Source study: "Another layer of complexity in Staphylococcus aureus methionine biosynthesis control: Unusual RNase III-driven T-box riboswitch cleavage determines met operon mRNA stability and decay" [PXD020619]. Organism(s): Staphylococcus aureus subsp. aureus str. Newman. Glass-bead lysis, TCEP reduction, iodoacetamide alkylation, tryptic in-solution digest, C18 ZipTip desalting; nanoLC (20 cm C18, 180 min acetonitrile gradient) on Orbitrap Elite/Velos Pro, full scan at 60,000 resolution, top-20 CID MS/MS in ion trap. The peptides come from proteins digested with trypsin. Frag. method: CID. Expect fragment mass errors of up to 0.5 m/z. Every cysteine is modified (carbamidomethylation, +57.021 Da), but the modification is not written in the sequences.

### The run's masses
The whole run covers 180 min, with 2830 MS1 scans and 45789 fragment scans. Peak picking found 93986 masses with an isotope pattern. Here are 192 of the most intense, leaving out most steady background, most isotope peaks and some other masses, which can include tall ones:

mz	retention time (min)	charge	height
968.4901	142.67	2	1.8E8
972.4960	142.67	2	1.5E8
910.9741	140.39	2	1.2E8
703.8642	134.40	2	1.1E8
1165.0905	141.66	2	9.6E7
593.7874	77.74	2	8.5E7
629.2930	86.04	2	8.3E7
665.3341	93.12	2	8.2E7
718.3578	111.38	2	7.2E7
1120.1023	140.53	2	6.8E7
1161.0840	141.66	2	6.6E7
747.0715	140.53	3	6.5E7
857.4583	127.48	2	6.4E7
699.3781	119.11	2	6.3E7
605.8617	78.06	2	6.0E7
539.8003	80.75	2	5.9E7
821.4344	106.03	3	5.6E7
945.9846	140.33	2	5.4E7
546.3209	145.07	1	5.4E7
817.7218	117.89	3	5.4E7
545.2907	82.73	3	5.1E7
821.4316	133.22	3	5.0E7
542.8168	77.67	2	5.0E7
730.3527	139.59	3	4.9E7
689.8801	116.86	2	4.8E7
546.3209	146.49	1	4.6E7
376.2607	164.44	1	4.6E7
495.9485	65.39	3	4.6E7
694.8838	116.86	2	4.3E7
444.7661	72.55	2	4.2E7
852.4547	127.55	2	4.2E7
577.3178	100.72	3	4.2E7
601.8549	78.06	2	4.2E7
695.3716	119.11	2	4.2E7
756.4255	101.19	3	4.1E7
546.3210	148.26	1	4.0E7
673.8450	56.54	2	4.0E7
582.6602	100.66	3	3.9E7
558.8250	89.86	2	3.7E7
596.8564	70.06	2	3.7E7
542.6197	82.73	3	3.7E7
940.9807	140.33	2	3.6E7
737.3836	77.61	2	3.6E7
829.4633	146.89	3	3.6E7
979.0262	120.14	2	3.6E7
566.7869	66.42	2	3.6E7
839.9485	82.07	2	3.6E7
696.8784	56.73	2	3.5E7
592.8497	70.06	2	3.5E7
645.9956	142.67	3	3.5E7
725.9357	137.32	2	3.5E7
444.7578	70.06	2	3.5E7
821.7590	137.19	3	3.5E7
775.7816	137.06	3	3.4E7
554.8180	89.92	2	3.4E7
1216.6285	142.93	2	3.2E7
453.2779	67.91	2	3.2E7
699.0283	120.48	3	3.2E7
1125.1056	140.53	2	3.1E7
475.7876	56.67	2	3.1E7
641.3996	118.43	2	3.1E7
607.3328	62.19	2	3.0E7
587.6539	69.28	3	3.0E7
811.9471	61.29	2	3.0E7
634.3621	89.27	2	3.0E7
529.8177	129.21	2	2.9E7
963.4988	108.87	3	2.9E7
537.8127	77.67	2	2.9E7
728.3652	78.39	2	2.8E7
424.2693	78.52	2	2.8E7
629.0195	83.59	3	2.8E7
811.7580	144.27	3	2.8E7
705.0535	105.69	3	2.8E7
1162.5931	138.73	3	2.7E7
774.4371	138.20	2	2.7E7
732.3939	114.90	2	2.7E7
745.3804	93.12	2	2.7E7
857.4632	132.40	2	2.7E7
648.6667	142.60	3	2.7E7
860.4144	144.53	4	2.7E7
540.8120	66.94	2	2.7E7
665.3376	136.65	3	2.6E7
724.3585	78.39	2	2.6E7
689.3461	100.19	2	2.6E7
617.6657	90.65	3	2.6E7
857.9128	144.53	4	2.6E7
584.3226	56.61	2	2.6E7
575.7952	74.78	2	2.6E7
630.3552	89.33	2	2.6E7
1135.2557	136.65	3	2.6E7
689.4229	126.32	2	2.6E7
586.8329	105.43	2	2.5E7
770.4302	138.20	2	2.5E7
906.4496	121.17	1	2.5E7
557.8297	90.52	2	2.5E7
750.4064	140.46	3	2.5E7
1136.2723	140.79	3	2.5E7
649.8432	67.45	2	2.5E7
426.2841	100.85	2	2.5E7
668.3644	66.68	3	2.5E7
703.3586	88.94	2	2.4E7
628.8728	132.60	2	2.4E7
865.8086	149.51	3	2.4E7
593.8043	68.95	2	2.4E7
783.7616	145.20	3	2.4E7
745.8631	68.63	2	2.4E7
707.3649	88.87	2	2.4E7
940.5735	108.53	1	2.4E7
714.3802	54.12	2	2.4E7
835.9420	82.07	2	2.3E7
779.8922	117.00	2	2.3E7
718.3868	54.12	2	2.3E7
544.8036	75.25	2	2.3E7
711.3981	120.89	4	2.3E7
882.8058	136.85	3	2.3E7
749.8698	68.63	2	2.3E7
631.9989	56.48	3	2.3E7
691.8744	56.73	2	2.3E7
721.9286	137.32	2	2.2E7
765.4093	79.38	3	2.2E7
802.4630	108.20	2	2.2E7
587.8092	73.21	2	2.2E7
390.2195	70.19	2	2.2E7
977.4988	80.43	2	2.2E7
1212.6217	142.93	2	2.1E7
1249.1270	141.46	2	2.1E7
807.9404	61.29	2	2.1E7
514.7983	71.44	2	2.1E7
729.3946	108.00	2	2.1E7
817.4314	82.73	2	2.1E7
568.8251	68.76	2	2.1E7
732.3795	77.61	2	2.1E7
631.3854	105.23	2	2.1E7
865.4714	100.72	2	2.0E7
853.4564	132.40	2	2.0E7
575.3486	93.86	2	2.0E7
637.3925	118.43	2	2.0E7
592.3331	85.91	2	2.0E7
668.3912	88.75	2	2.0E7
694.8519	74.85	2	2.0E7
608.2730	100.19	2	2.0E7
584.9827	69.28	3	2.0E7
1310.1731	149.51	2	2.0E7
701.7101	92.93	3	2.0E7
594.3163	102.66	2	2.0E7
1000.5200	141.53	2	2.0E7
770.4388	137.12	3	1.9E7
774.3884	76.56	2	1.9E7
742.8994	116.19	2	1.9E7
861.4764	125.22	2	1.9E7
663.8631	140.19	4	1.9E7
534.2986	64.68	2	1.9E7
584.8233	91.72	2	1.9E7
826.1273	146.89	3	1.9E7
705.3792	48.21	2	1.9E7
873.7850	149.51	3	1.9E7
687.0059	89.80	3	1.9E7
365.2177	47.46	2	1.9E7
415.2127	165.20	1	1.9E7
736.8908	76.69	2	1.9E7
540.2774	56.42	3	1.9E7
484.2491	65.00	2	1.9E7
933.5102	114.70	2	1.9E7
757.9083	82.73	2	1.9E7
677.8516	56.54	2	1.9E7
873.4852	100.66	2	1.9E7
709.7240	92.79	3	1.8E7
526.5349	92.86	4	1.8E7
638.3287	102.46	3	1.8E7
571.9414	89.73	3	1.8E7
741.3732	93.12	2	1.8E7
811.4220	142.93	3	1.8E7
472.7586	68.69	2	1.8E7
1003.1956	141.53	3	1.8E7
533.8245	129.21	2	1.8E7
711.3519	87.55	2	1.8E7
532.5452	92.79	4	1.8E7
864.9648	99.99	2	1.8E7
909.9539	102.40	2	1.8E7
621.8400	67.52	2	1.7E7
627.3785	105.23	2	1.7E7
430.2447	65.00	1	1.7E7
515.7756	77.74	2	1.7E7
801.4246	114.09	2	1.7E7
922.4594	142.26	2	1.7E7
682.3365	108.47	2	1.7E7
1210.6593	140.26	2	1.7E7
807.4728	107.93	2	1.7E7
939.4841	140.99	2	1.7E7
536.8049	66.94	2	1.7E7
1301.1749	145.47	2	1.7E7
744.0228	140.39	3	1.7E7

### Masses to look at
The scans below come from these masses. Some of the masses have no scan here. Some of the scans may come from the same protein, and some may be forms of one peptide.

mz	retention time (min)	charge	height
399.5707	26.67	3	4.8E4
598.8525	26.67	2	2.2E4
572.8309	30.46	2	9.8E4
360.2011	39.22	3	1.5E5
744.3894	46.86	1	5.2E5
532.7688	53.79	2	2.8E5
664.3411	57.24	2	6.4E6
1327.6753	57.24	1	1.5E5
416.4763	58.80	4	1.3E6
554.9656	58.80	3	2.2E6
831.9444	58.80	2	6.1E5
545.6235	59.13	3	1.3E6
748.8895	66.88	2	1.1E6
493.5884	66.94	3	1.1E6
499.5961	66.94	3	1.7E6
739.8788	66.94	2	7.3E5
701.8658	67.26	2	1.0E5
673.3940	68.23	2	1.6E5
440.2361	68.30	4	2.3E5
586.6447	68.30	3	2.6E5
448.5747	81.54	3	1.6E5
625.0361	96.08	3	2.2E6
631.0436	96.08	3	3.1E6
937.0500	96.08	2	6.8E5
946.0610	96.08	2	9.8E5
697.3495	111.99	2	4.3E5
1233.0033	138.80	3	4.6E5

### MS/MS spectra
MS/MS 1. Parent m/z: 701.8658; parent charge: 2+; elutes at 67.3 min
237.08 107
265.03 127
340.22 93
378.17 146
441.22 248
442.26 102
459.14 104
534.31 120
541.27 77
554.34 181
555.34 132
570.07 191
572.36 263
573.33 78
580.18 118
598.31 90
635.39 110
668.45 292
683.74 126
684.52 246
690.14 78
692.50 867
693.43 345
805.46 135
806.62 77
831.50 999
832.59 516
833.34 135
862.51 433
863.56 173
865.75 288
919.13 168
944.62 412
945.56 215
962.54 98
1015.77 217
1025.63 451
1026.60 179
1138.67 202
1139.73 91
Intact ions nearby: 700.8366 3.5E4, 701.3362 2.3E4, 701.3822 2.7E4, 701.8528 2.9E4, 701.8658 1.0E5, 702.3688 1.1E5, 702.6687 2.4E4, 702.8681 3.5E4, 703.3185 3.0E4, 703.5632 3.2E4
Sequence: TYIYGIGTSTAQK
How sure: near certain, 99%
From: Small ribosomal subunit protein uS13 (rpsM, A6QJ68)
Interpreted peaks: y7 692.50, y10 1025.63, y9 862.51, y11 1138.67, y11^2 570.07, y10 iso1 1026.60, y9 iso1 863.56, b3 378.17, y8 805.46, b2 265.03, y5 534.31, b5-H2O 580.18, y6 635.39, a2 237.08, y11 iso1 1139.73, b5 598.31, y8 iso1 806.62, b4 541.27

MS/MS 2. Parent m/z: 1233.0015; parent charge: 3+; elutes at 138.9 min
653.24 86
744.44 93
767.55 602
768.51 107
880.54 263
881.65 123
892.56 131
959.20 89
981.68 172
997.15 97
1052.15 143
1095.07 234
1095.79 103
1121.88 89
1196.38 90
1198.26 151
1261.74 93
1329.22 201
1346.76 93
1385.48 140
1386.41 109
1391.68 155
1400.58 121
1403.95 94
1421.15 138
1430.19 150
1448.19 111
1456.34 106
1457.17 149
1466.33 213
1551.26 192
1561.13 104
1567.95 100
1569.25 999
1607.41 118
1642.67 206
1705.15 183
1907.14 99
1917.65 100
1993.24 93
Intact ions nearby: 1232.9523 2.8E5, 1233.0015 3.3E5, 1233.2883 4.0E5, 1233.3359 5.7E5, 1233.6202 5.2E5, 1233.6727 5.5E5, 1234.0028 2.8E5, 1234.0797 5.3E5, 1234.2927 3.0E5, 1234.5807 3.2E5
Sequence: LNVSFPQAALGDEIK(+8)IPTLNNEVMLTIPAGTQTGK(+8)
How sure: very likely, 90%
From: Chaperone protein DnaJ (dnaJ, A6QHC2)
Interpreted peaks: y30^2 1569.25, y8 767.55, y9 880.54, y31^2 1642.67, b16 1705.15, y10 981.68, y26^2 1385.48, y27^2 1421.15, b17-H2O^2 892.56, y9 iso1 881.65, b26-H2O^2 1400.58, y28^2 1456.34, y15 1567.95, y19^2 997.15, y19 1993.24, y21^2 1121.88

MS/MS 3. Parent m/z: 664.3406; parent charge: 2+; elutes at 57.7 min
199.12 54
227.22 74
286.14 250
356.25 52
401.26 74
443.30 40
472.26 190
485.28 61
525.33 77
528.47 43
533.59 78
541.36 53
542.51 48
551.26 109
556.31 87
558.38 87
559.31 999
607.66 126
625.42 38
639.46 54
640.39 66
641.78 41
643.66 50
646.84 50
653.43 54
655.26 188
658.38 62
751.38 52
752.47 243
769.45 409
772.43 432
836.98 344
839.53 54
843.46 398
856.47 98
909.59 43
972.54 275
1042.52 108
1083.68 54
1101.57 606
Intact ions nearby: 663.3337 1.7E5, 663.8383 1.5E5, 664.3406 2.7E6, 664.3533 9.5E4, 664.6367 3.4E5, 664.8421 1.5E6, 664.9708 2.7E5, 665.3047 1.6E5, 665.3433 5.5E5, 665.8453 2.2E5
Sequence: ILEEANVSADTR(+10)
How sure: near certain, 99%
From: Small ribosomal subunit protein uS13 (rpsM, A6QJ68)
Interpreted peaks: y5 559.31, y10 1101.57, y7 772.43, b7 769.45, y8 843.46, y9 972.54, y2 286.14, b7-NH3 752.47, y4 472.26, p-H2O^2 655.26, y11^2 607.66, y10^2 551.26, b10 1042.52, b8 856.47, b5 556.31, b2 227.22, y3 401.26, y6-H2O 640.39, y6 658.38, b4 485.28, b8-NH3 839.53, b6-NH3 653.43, a2 199.12, y5-H2O 541.36, b7-H2O 751.38, b3 356.25, b9-H2O 909.59, a5 528.47

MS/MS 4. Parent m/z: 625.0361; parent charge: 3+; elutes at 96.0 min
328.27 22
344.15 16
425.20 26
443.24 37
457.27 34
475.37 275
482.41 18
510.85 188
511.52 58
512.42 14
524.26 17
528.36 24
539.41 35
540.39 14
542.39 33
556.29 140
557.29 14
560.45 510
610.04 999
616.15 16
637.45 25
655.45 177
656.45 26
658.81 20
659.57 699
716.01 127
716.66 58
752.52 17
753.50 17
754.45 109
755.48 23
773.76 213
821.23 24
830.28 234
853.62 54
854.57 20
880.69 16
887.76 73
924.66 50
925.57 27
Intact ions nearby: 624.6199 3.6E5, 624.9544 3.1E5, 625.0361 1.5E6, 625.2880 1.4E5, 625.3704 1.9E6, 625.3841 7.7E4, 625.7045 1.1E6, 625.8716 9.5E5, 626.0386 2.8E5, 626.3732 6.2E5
Sequence: VDLDLVVVAPNAKPPVAR
How sure: near certain, 99%
From: Translation initiation factor IF-3 (infC, A6QHL4)
Interpreted peaks: y12^2 610.04, y13^2 659.57, y11^2 560.45, y9^2 475.37, y16^2 830.28, y15^2 773.76, y10^2 510.85, b6 655.45, b5 556.29, y14^2 716.01, b7 754.45, y17^2 887.76, b8 853.62, b9 924.66, b4 443.24, y5 539.41, b9 iso1 925.57, b6 iso1 656.45, b6-H2O 637.45, y16-H2O^2 821.23, a5 528.36, b7 iso1 755.48, b8 iso1 854.57, b5 iso1 557.29, y5 iso1 540.39

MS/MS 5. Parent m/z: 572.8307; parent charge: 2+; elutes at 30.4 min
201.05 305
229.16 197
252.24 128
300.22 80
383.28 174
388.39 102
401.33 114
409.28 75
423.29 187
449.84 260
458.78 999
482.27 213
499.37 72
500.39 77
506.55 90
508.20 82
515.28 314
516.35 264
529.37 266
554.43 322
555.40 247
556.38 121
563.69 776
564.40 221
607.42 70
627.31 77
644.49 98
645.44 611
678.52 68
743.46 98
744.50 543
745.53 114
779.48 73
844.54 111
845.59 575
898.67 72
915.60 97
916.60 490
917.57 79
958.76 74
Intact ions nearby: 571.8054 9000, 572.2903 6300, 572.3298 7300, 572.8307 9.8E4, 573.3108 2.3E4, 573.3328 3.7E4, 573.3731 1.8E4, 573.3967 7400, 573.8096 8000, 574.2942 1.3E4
Sequence: DIATVEQK(+8)PK(+8)
How sure: near certain, 99%
From: Translation initiation factor IF-3 (infC, A6QHL4)
Interpreted peaks: y8^2 458.78, p-H2O^2 563.69, y5 645.44, y7 845.59, y6 744.50, y8 916.60, y9^2 515.28, a2 201.05, y4 516.35, y8-H2O^2 449.84, b5-H2O 482.27, b2 229.16, y7^2 423.29, b4-H2O 383.28, y2 252.24, y6 iso1 745.53, b4 401.33, y3 388.39, y9-H2O^2 506.55, b3 300.22, y8 iso1 917.57, b5 500.39, y5-H2O 627.31, y4-NH3 499.37, y8-H2O 898.67

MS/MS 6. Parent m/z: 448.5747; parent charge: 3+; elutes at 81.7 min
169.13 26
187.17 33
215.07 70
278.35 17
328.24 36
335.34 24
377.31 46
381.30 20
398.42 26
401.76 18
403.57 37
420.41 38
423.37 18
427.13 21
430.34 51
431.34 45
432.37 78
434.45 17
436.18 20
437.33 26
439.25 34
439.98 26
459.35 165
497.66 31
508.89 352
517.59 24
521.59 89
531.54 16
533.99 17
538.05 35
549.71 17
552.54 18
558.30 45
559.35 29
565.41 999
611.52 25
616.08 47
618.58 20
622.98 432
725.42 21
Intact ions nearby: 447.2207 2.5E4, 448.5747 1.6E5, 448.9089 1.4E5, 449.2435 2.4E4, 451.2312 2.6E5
Sequence: VDIVDRDVWAR
How sure: near certain, 99%
From: Ferrichrome ABC transporter lipoprotein (NWMN_2078, A0A0H3K9U6)
Interpreted peaks: y9^2 565.41, y10^2 622.98, y8^2 508.89, y7^2 459.35, y3 432.37, b2 215.07, b3 328.24, a2 187.17

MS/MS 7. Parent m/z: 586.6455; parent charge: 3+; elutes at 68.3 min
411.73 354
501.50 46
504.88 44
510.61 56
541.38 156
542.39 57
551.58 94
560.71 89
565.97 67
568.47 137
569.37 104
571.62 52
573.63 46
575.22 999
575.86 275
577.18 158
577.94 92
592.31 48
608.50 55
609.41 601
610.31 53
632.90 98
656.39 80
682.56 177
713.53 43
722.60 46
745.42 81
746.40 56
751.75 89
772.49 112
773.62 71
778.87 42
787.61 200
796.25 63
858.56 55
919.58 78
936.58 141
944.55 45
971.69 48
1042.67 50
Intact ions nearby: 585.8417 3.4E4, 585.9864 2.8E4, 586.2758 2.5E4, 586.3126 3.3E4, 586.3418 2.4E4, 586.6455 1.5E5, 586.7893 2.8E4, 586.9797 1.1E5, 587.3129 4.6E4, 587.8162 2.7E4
Sequence: NNR(+10)VDIVDR(+10)DVWAR(+10)
How sure: near certain, 99%
From: Ferrichrome ABC transporter lipoprotein (NWMN_2078, A0A0H3K9U6)
Interpreted peaks: y9^2 575.22, b5 or b10^2 609.41, b13^2 787.61, y11^2 682.56, y4 541.38, b8 936.58, y10^2 632.90, b12^2 751.75, y5 656.39, y4 iso1 542.39, b5-NH3 592.31, b6 722.60

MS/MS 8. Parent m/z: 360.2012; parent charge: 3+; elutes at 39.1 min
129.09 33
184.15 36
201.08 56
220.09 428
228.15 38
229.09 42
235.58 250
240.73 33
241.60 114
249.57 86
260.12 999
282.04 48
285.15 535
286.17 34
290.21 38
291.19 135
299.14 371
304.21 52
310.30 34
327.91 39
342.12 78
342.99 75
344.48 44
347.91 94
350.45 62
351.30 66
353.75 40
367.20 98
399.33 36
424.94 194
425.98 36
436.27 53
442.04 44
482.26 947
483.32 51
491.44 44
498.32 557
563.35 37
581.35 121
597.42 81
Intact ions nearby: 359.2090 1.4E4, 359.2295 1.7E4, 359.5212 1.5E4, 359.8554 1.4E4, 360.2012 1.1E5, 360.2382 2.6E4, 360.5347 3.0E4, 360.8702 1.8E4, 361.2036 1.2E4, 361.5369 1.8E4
Sequence: IREVVDGYK
How sure: near certain, 99%
From: Small ribosomal subunit protein uS13 (rpsM, A6QJ68)
Interpreted peaks: y4 482.26, b4 498.32, b5^2 299.14, y5^2 291.19, y5 581.35, y4^2 241.60, y3 367.20, b6-H2O^2 347.91, b4^2 249.57, b5 597.42, y5-H2O 563.35, b3 399.33, y3^2 184.15, y2 310.30, y1-H2O 129.09

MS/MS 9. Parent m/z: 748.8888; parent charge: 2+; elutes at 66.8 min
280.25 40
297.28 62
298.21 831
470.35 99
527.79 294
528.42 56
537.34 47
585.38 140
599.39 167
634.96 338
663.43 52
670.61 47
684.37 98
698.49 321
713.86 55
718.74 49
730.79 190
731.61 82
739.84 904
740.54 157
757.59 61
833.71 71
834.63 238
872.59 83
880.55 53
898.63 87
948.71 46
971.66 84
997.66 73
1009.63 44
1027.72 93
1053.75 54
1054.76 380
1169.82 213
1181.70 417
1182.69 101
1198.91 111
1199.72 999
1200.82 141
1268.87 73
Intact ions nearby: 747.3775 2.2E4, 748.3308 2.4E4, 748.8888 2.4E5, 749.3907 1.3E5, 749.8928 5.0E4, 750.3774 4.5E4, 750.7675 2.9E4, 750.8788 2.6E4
Sequence: EVVDGYK(+8)VEGDLR(+10)
How sure: near certain, 99%
From: Small ribosomal subunit protein uS13 (rpsM, A6QJ68)
Interpreted peaks: b11 1199.72, p-H2O^2 739.84, y2 298.21, b11-H2O 1181.70, y9 1054.76, y11^2 634.96, y6 698.49, y9^2 527.79, y7 834.63, y10 1169.82, y5 599.39, b11 iso1 1200.82, y10^2 585.38, y4 470.35, y12^2 684.37, b9 1027.72, b8 898.63, y8 997.66, y11 1268.87, b8-H2O 880.55, b6 663.43, b9-H2O 1009.63, y2-H2O 280.25

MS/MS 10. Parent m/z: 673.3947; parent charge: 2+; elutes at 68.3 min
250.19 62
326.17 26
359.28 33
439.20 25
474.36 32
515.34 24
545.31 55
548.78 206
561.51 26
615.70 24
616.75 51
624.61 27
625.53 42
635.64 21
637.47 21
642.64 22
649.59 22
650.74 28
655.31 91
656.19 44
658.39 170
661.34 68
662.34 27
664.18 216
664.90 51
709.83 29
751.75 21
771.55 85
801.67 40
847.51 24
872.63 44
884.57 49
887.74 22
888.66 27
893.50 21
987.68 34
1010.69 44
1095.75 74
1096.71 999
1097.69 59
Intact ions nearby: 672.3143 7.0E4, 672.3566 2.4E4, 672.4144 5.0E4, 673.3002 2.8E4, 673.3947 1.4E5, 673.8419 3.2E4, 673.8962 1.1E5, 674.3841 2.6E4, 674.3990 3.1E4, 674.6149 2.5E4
Sequence: LK(+8)PDLIIADSSR(+10)
How sure: near certain, 99%
From: Ferrichrome ABC transporter lipoprotein (NWMN_2078, A0A0H3K9U6)
Interpreted peaks: y10 1096.71, p-H2O^2 664.18, y10^2 548.78, y6 658.39, y7 771.55, b2 250.19, y10 iso1 1097.69, y5 545.31, y8 884.57, b8 872.63, b7 801.67, b9 987.68, y3 359.28, y4 474.36

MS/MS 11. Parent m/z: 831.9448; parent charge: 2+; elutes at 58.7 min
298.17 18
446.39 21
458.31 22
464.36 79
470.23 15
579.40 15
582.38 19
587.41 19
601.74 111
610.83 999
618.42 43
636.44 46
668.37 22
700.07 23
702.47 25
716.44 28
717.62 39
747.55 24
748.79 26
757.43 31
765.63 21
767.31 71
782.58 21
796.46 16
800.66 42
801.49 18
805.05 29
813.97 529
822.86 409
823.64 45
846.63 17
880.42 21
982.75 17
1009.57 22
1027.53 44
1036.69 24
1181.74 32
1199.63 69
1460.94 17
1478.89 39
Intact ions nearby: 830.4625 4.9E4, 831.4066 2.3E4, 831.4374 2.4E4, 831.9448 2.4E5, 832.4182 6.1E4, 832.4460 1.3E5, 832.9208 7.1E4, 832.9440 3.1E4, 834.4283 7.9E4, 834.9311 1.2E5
Against scan 9, this peptide measures about 166.11 Da heavier. Recurring here: that scan's b9 and b11. Shifted by that mass, divided by the ion's charge: that scan's y2 to 464.36 (y3 here), y4 to 636.44 (y5 here), y5 to 765.63 (y6 here), y9^2 to 610.83 (y10^2 here), y10^2 to 668.37 (y11^2 here).
Sequence: EVVDGYK(+8)VEGDLR(+10)R(+10)
How sure: near certain, 99%
From: Small ribosomal subunit protein uS13 (rpsM, A6QJ68)
Interpreted peaks: y10^2 610.83, p-H2O^2 822.86, y10-H2O^2 601.74, y3 464.36, b11 1199.63, y5 636.44, b9 1027.53, y5-H2O 618.42, b13 1478.89, b11-H2O 1181.74, y6-H2O 747.55, y11^2 668.37, b9-H2O 1009.57, y3-H2O 446.39, y6 765.63, b7-NH3 782.58, b8-H2O 880.42, y4 579.40

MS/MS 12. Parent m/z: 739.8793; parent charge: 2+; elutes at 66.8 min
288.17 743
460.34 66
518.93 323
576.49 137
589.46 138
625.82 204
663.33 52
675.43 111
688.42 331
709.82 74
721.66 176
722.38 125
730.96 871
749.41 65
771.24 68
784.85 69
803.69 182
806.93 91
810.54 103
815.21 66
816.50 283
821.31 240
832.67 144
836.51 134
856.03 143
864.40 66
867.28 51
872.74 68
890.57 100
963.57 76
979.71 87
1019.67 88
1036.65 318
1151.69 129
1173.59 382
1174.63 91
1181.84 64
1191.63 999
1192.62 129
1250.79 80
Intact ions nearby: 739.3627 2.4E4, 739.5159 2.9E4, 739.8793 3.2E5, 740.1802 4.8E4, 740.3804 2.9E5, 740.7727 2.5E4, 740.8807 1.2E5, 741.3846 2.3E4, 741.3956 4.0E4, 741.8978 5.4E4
Relative to scan 9, this peptide measures about 18.02 Da lighter. The peaks in common include scan 9's b6. Moved by the same mass, divided by the ion's charge: that scan's y7 to 816.50, y8 to 979.71, y9 to 1036.65, y9^2 to 518.93, y10 to 1151.69.
Sequence: EVVDGYKVEGDLR
How sure: near certain, 99%
From: Small ribosomal subunit protein uS13 (rpsM, A6QJ68)
Interpreted peaks: b11 1191.63, p-H2O^2 730.96, y2 288.17, b11-H2O 1173.59, y6 688.42, y9^2 518.93, y9 1036.65, y7 816.50, y11^2 625.82, y5 589.46, y10^2 576.49, y10 1151.69, b11 iso1 1192.62, y12^2 675.43, b8 890.57, b9 1019.67, y8 979.71, y11 1250.79, y4 460.34, b6 663.33

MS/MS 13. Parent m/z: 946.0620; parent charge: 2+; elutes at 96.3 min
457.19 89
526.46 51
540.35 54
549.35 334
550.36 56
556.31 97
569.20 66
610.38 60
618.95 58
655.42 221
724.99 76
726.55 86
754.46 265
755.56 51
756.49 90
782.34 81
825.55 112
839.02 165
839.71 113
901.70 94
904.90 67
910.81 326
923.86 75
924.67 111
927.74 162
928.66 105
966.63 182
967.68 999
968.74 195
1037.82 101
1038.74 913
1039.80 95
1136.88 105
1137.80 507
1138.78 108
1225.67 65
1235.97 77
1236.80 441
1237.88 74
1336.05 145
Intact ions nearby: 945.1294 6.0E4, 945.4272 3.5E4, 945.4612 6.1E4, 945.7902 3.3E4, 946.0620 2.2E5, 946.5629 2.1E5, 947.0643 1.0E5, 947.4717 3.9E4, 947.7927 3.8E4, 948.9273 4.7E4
Compared with scan 4, this peptide measures about 18.02 Da heavier. Recurring here: that scan's b5, b6, b7 and b9. Moved by the same mass, divided by the ion's charge: that scan's y12^2 to 618.95, y14^2 to 724.99, y16^2 to 839.02.
Sequence: VDLDLVVVAPNAK(+8)PPVAR(+10)
How sure: near certain, 99%
From: Translation initiation factor IF-3 (infC, A6QHL4)
Interpreted peaks: y9 967.68, y10 1038.74, y11 1137.80, y12 1236.80, y5 549.35, b7 754.46, b6 655.42, y9 iso1 968.74, y16^2 839.02, y13 1336.05, a8 825.55, b9 924.67, y11 iso1 1138.78, b5 556.31, y10 iso1 1039.80, y7 756.49, a7 726.55, y14^2 724.99, y12 iso1 1237.88, y12^2 618.95, y5 iso1 550.36, b7 iso1 755.56

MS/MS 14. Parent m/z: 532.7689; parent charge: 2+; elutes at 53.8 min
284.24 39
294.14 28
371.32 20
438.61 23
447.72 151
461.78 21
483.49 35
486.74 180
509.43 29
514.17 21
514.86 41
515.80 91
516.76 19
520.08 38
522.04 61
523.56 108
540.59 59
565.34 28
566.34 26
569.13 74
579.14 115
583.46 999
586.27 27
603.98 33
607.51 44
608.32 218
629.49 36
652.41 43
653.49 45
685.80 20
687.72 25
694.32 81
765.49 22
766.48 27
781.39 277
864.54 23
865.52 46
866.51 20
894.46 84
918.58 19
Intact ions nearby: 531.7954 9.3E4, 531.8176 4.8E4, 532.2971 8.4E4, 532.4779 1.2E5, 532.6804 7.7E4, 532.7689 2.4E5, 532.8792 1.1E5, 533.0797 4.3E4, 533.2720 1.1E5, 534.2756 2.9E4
Sequence: GLISSEEMAK
How sure: near certain, 99%
From: Ferrichrome ABC transporter lipoprotein (NWMN_2078, A0A0H3K9U6)
Interpreted peaks: y7 781.39, y8^2 447.72, p-H2O^2 523.56, y8 894.46, y6 694.32, b3 284.24, b4 371.32, b9 918.58

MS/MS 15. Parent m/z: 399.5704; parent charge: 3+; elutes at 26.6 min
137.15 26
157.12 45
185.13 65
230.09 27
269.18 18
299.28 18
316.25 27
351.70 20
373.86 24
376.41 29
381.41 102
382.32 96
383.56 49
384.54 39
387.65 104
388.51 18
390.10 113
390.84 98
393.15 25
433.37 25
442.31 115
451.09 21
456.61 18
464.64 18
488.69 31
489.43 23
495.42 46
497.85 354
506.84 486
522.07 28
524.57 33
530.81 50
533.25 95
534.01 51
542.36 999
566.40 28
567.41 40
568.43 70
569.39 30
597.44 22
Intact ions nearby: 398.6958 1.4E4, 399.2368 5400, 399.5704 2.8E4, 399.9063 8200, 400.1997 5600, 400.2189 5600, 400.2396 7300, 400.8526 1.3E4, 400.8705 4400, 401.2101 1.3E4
Sequence: LAEHDK(+8)LINK(+8)
How sure: near certain, 99%
From: Ferrichrome ABC transporter lipoprotein (NWMN_2078, A0A0H3K9U6)
Interpreted peaks: y9^2 542.36, y8^2 506.84, y8-H2O^2 497.85, y7^2 442.31, b2 185.13, y4 495.42, a2 157.12, b5 566.40, b9^2 522.07, y5^2 316.25, y1-H2O 137.15, y6^2 373.86, b6^2 351.70, y2 269.18

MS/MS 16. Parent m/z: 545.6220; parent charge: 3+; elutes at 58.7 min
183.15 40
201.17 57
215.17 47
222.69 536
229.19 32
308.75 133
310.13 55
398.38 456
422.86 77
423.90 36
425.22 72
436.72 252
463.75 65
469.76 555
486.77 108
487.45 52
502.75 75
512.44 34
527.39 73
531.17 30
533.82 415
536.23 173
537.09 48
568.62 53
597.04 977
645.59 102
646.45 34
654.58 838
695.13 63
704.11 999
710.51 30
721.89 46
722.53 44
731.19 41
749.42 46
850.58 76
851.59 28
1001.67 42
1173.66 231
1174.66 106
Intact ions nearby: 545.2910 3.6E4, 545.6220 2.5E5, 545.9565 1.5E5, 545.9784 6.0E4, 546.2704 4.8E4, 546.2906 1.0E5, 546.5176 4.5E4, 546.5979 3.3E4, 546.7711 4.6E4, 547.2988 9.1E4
Against scan 12, the neutral mass is about 156.10 Da heavier. Shifted by that mass, divided by the ion's charge: scan 12's y9^2 to 597.04 (y10^2 here), y10^2 to 654.58 (y11^2 here), y11^2 to 704.11 (y12^2 here).
Sequence: EVVDGYKVEGDLRR
How sure: near certain, 99%
From: Small ribosomal subunit protein uS13 (rpsM, A6QJ68)
Interpreted peaks: y12^2 704.11, y10^2 597.04, y11^2 654.58, y12^3 469.76, y3^2 222.69, y10^3 398.38, y11^3 or b8-H2O^2 436.72, b11-H2O 1173.66, y5^2 308.75, y8^2 486.77, b11-H2O iso1 1174.66, y11-H2O^2 645.59, y7^2 422.86, y13^3 502.75, b4-H2O 425.22, a2 201.17, b3-H2O 310.13, y9^2 568.62, b13-H2O^2 721.89, b13^2 731.19, b2 229.19

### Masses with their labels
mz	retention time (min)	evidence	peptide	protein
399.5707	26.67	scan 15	LAEHDK(+8)LINK(+8)	Ferrichrome ABC transporter lipoprotein (A0A0H3K9U6)
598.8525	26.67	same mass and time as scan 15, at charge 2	LAEHDK(+8)LINK(+8)	Ferrichrome ABC transporter lipoprotein (A0A0H3K9U6)
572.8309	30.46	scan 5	DIATVEQK(+8)PK(+8)	infC
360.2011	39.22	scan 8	IREVVDGYK	rpsM
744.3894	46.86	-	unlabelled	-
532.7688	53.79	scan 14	GLISSEEMAK	Ferrichrome ABC transporter lipoprotein (A0A0H3K9U6)
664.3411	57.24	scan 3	ILEEANVSADTR(+10)	rpsM
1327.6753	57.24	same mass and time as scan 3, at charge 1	ILEEANVSADTR(+10)	rpsM
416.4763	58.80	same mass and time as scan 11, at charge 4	EVVDGYK(+8)VEGDLR(+10)R(+10)	rpsM
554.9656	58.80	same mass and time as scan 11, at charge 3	EVVDGYK(+8)VEGDLR(+10)R(+10)	rpsM
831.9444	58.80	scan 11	EVVDGYK(+8)VEGDLR(+10)R(+10)	rpsM
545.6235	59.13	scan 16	EVVDGYKVEGDLRR	rpsM
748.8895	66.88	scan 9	EVVDGYK(+8)VEGDLR(+10)	rpsM
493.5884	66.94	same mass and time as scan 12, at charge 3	EVVDGYKVEGDLR	rpsM
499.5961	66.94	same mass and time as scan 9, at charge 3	EVVDGYK(+8)VEGDLR(+10)	rpsM
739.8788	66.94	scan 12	EVVDGYKVEGDLR	rpsM
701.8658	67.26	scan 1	TYIYGIGTSTAQK	rpsM
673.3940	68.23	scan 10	LK(+8)PDLIIADSSR(+10)	Ferrichrome ABC transporter lipoprotein (A0A0H3K9U6)
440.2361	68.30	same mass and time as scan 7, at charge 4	NNR(+10)VDIVDR(+10)DVWAR(+10)	Ferrichrome ABC transporter lipoprotein (A0A0H3K9U6)
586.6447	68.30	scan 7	NNR(+10)VDIVDR(+10)DVWAR(+10)	Ferrichrome ABC transporter lipoprotein (A0A0H3K9U6)
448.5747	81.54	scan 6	VDIVDRDVWAR	Ferrichrome ABC transporter lipoprotein (A0A0H3K9U6)
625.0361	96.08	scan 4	VDLDLVVVAPNAKPPVAR	infC
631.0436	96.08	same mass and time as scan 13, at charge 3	VDLDLVVVAPNAK(+8)PPVAR(+10)	infC
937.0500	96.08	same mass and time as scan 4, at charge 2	VDLDLVVVAPNAKPPVAR	infC
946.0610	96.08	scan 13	VDLDLVVVAPNAK(+8)PPVAR(+10)	infC
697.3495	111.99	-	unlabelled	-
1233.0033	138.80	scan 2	LNVSFPQAALGDEIK(+8)IPTLNNEVMLTIPAGTQTGK(+8)	dnaJ

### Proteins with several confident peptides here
- Scans 1, 3, 8, 9, 11, 12 and 16: 5 peptides of Small ribosomal subunit protein uS13 (rpsM, A6QJ68). These scans cover residues 20-44 and 56-71 of its 121 residues.
- Scans 4, 5 and 13: 2 peptides of Translation initiation factor IF-3 (infC, A6QHL4). These scans cover residues 45-62 and 150-159 of its 175 residues.
- Scans 6, 7, 10, 14 and 15: 5 peptides of Ferrichrome ABC transporter lipoprotein (NWMN_2078, A0A0H3K9U6). These scans cover residues 115-126, 174-183, 291-304 and 307-316 of its 327 residues.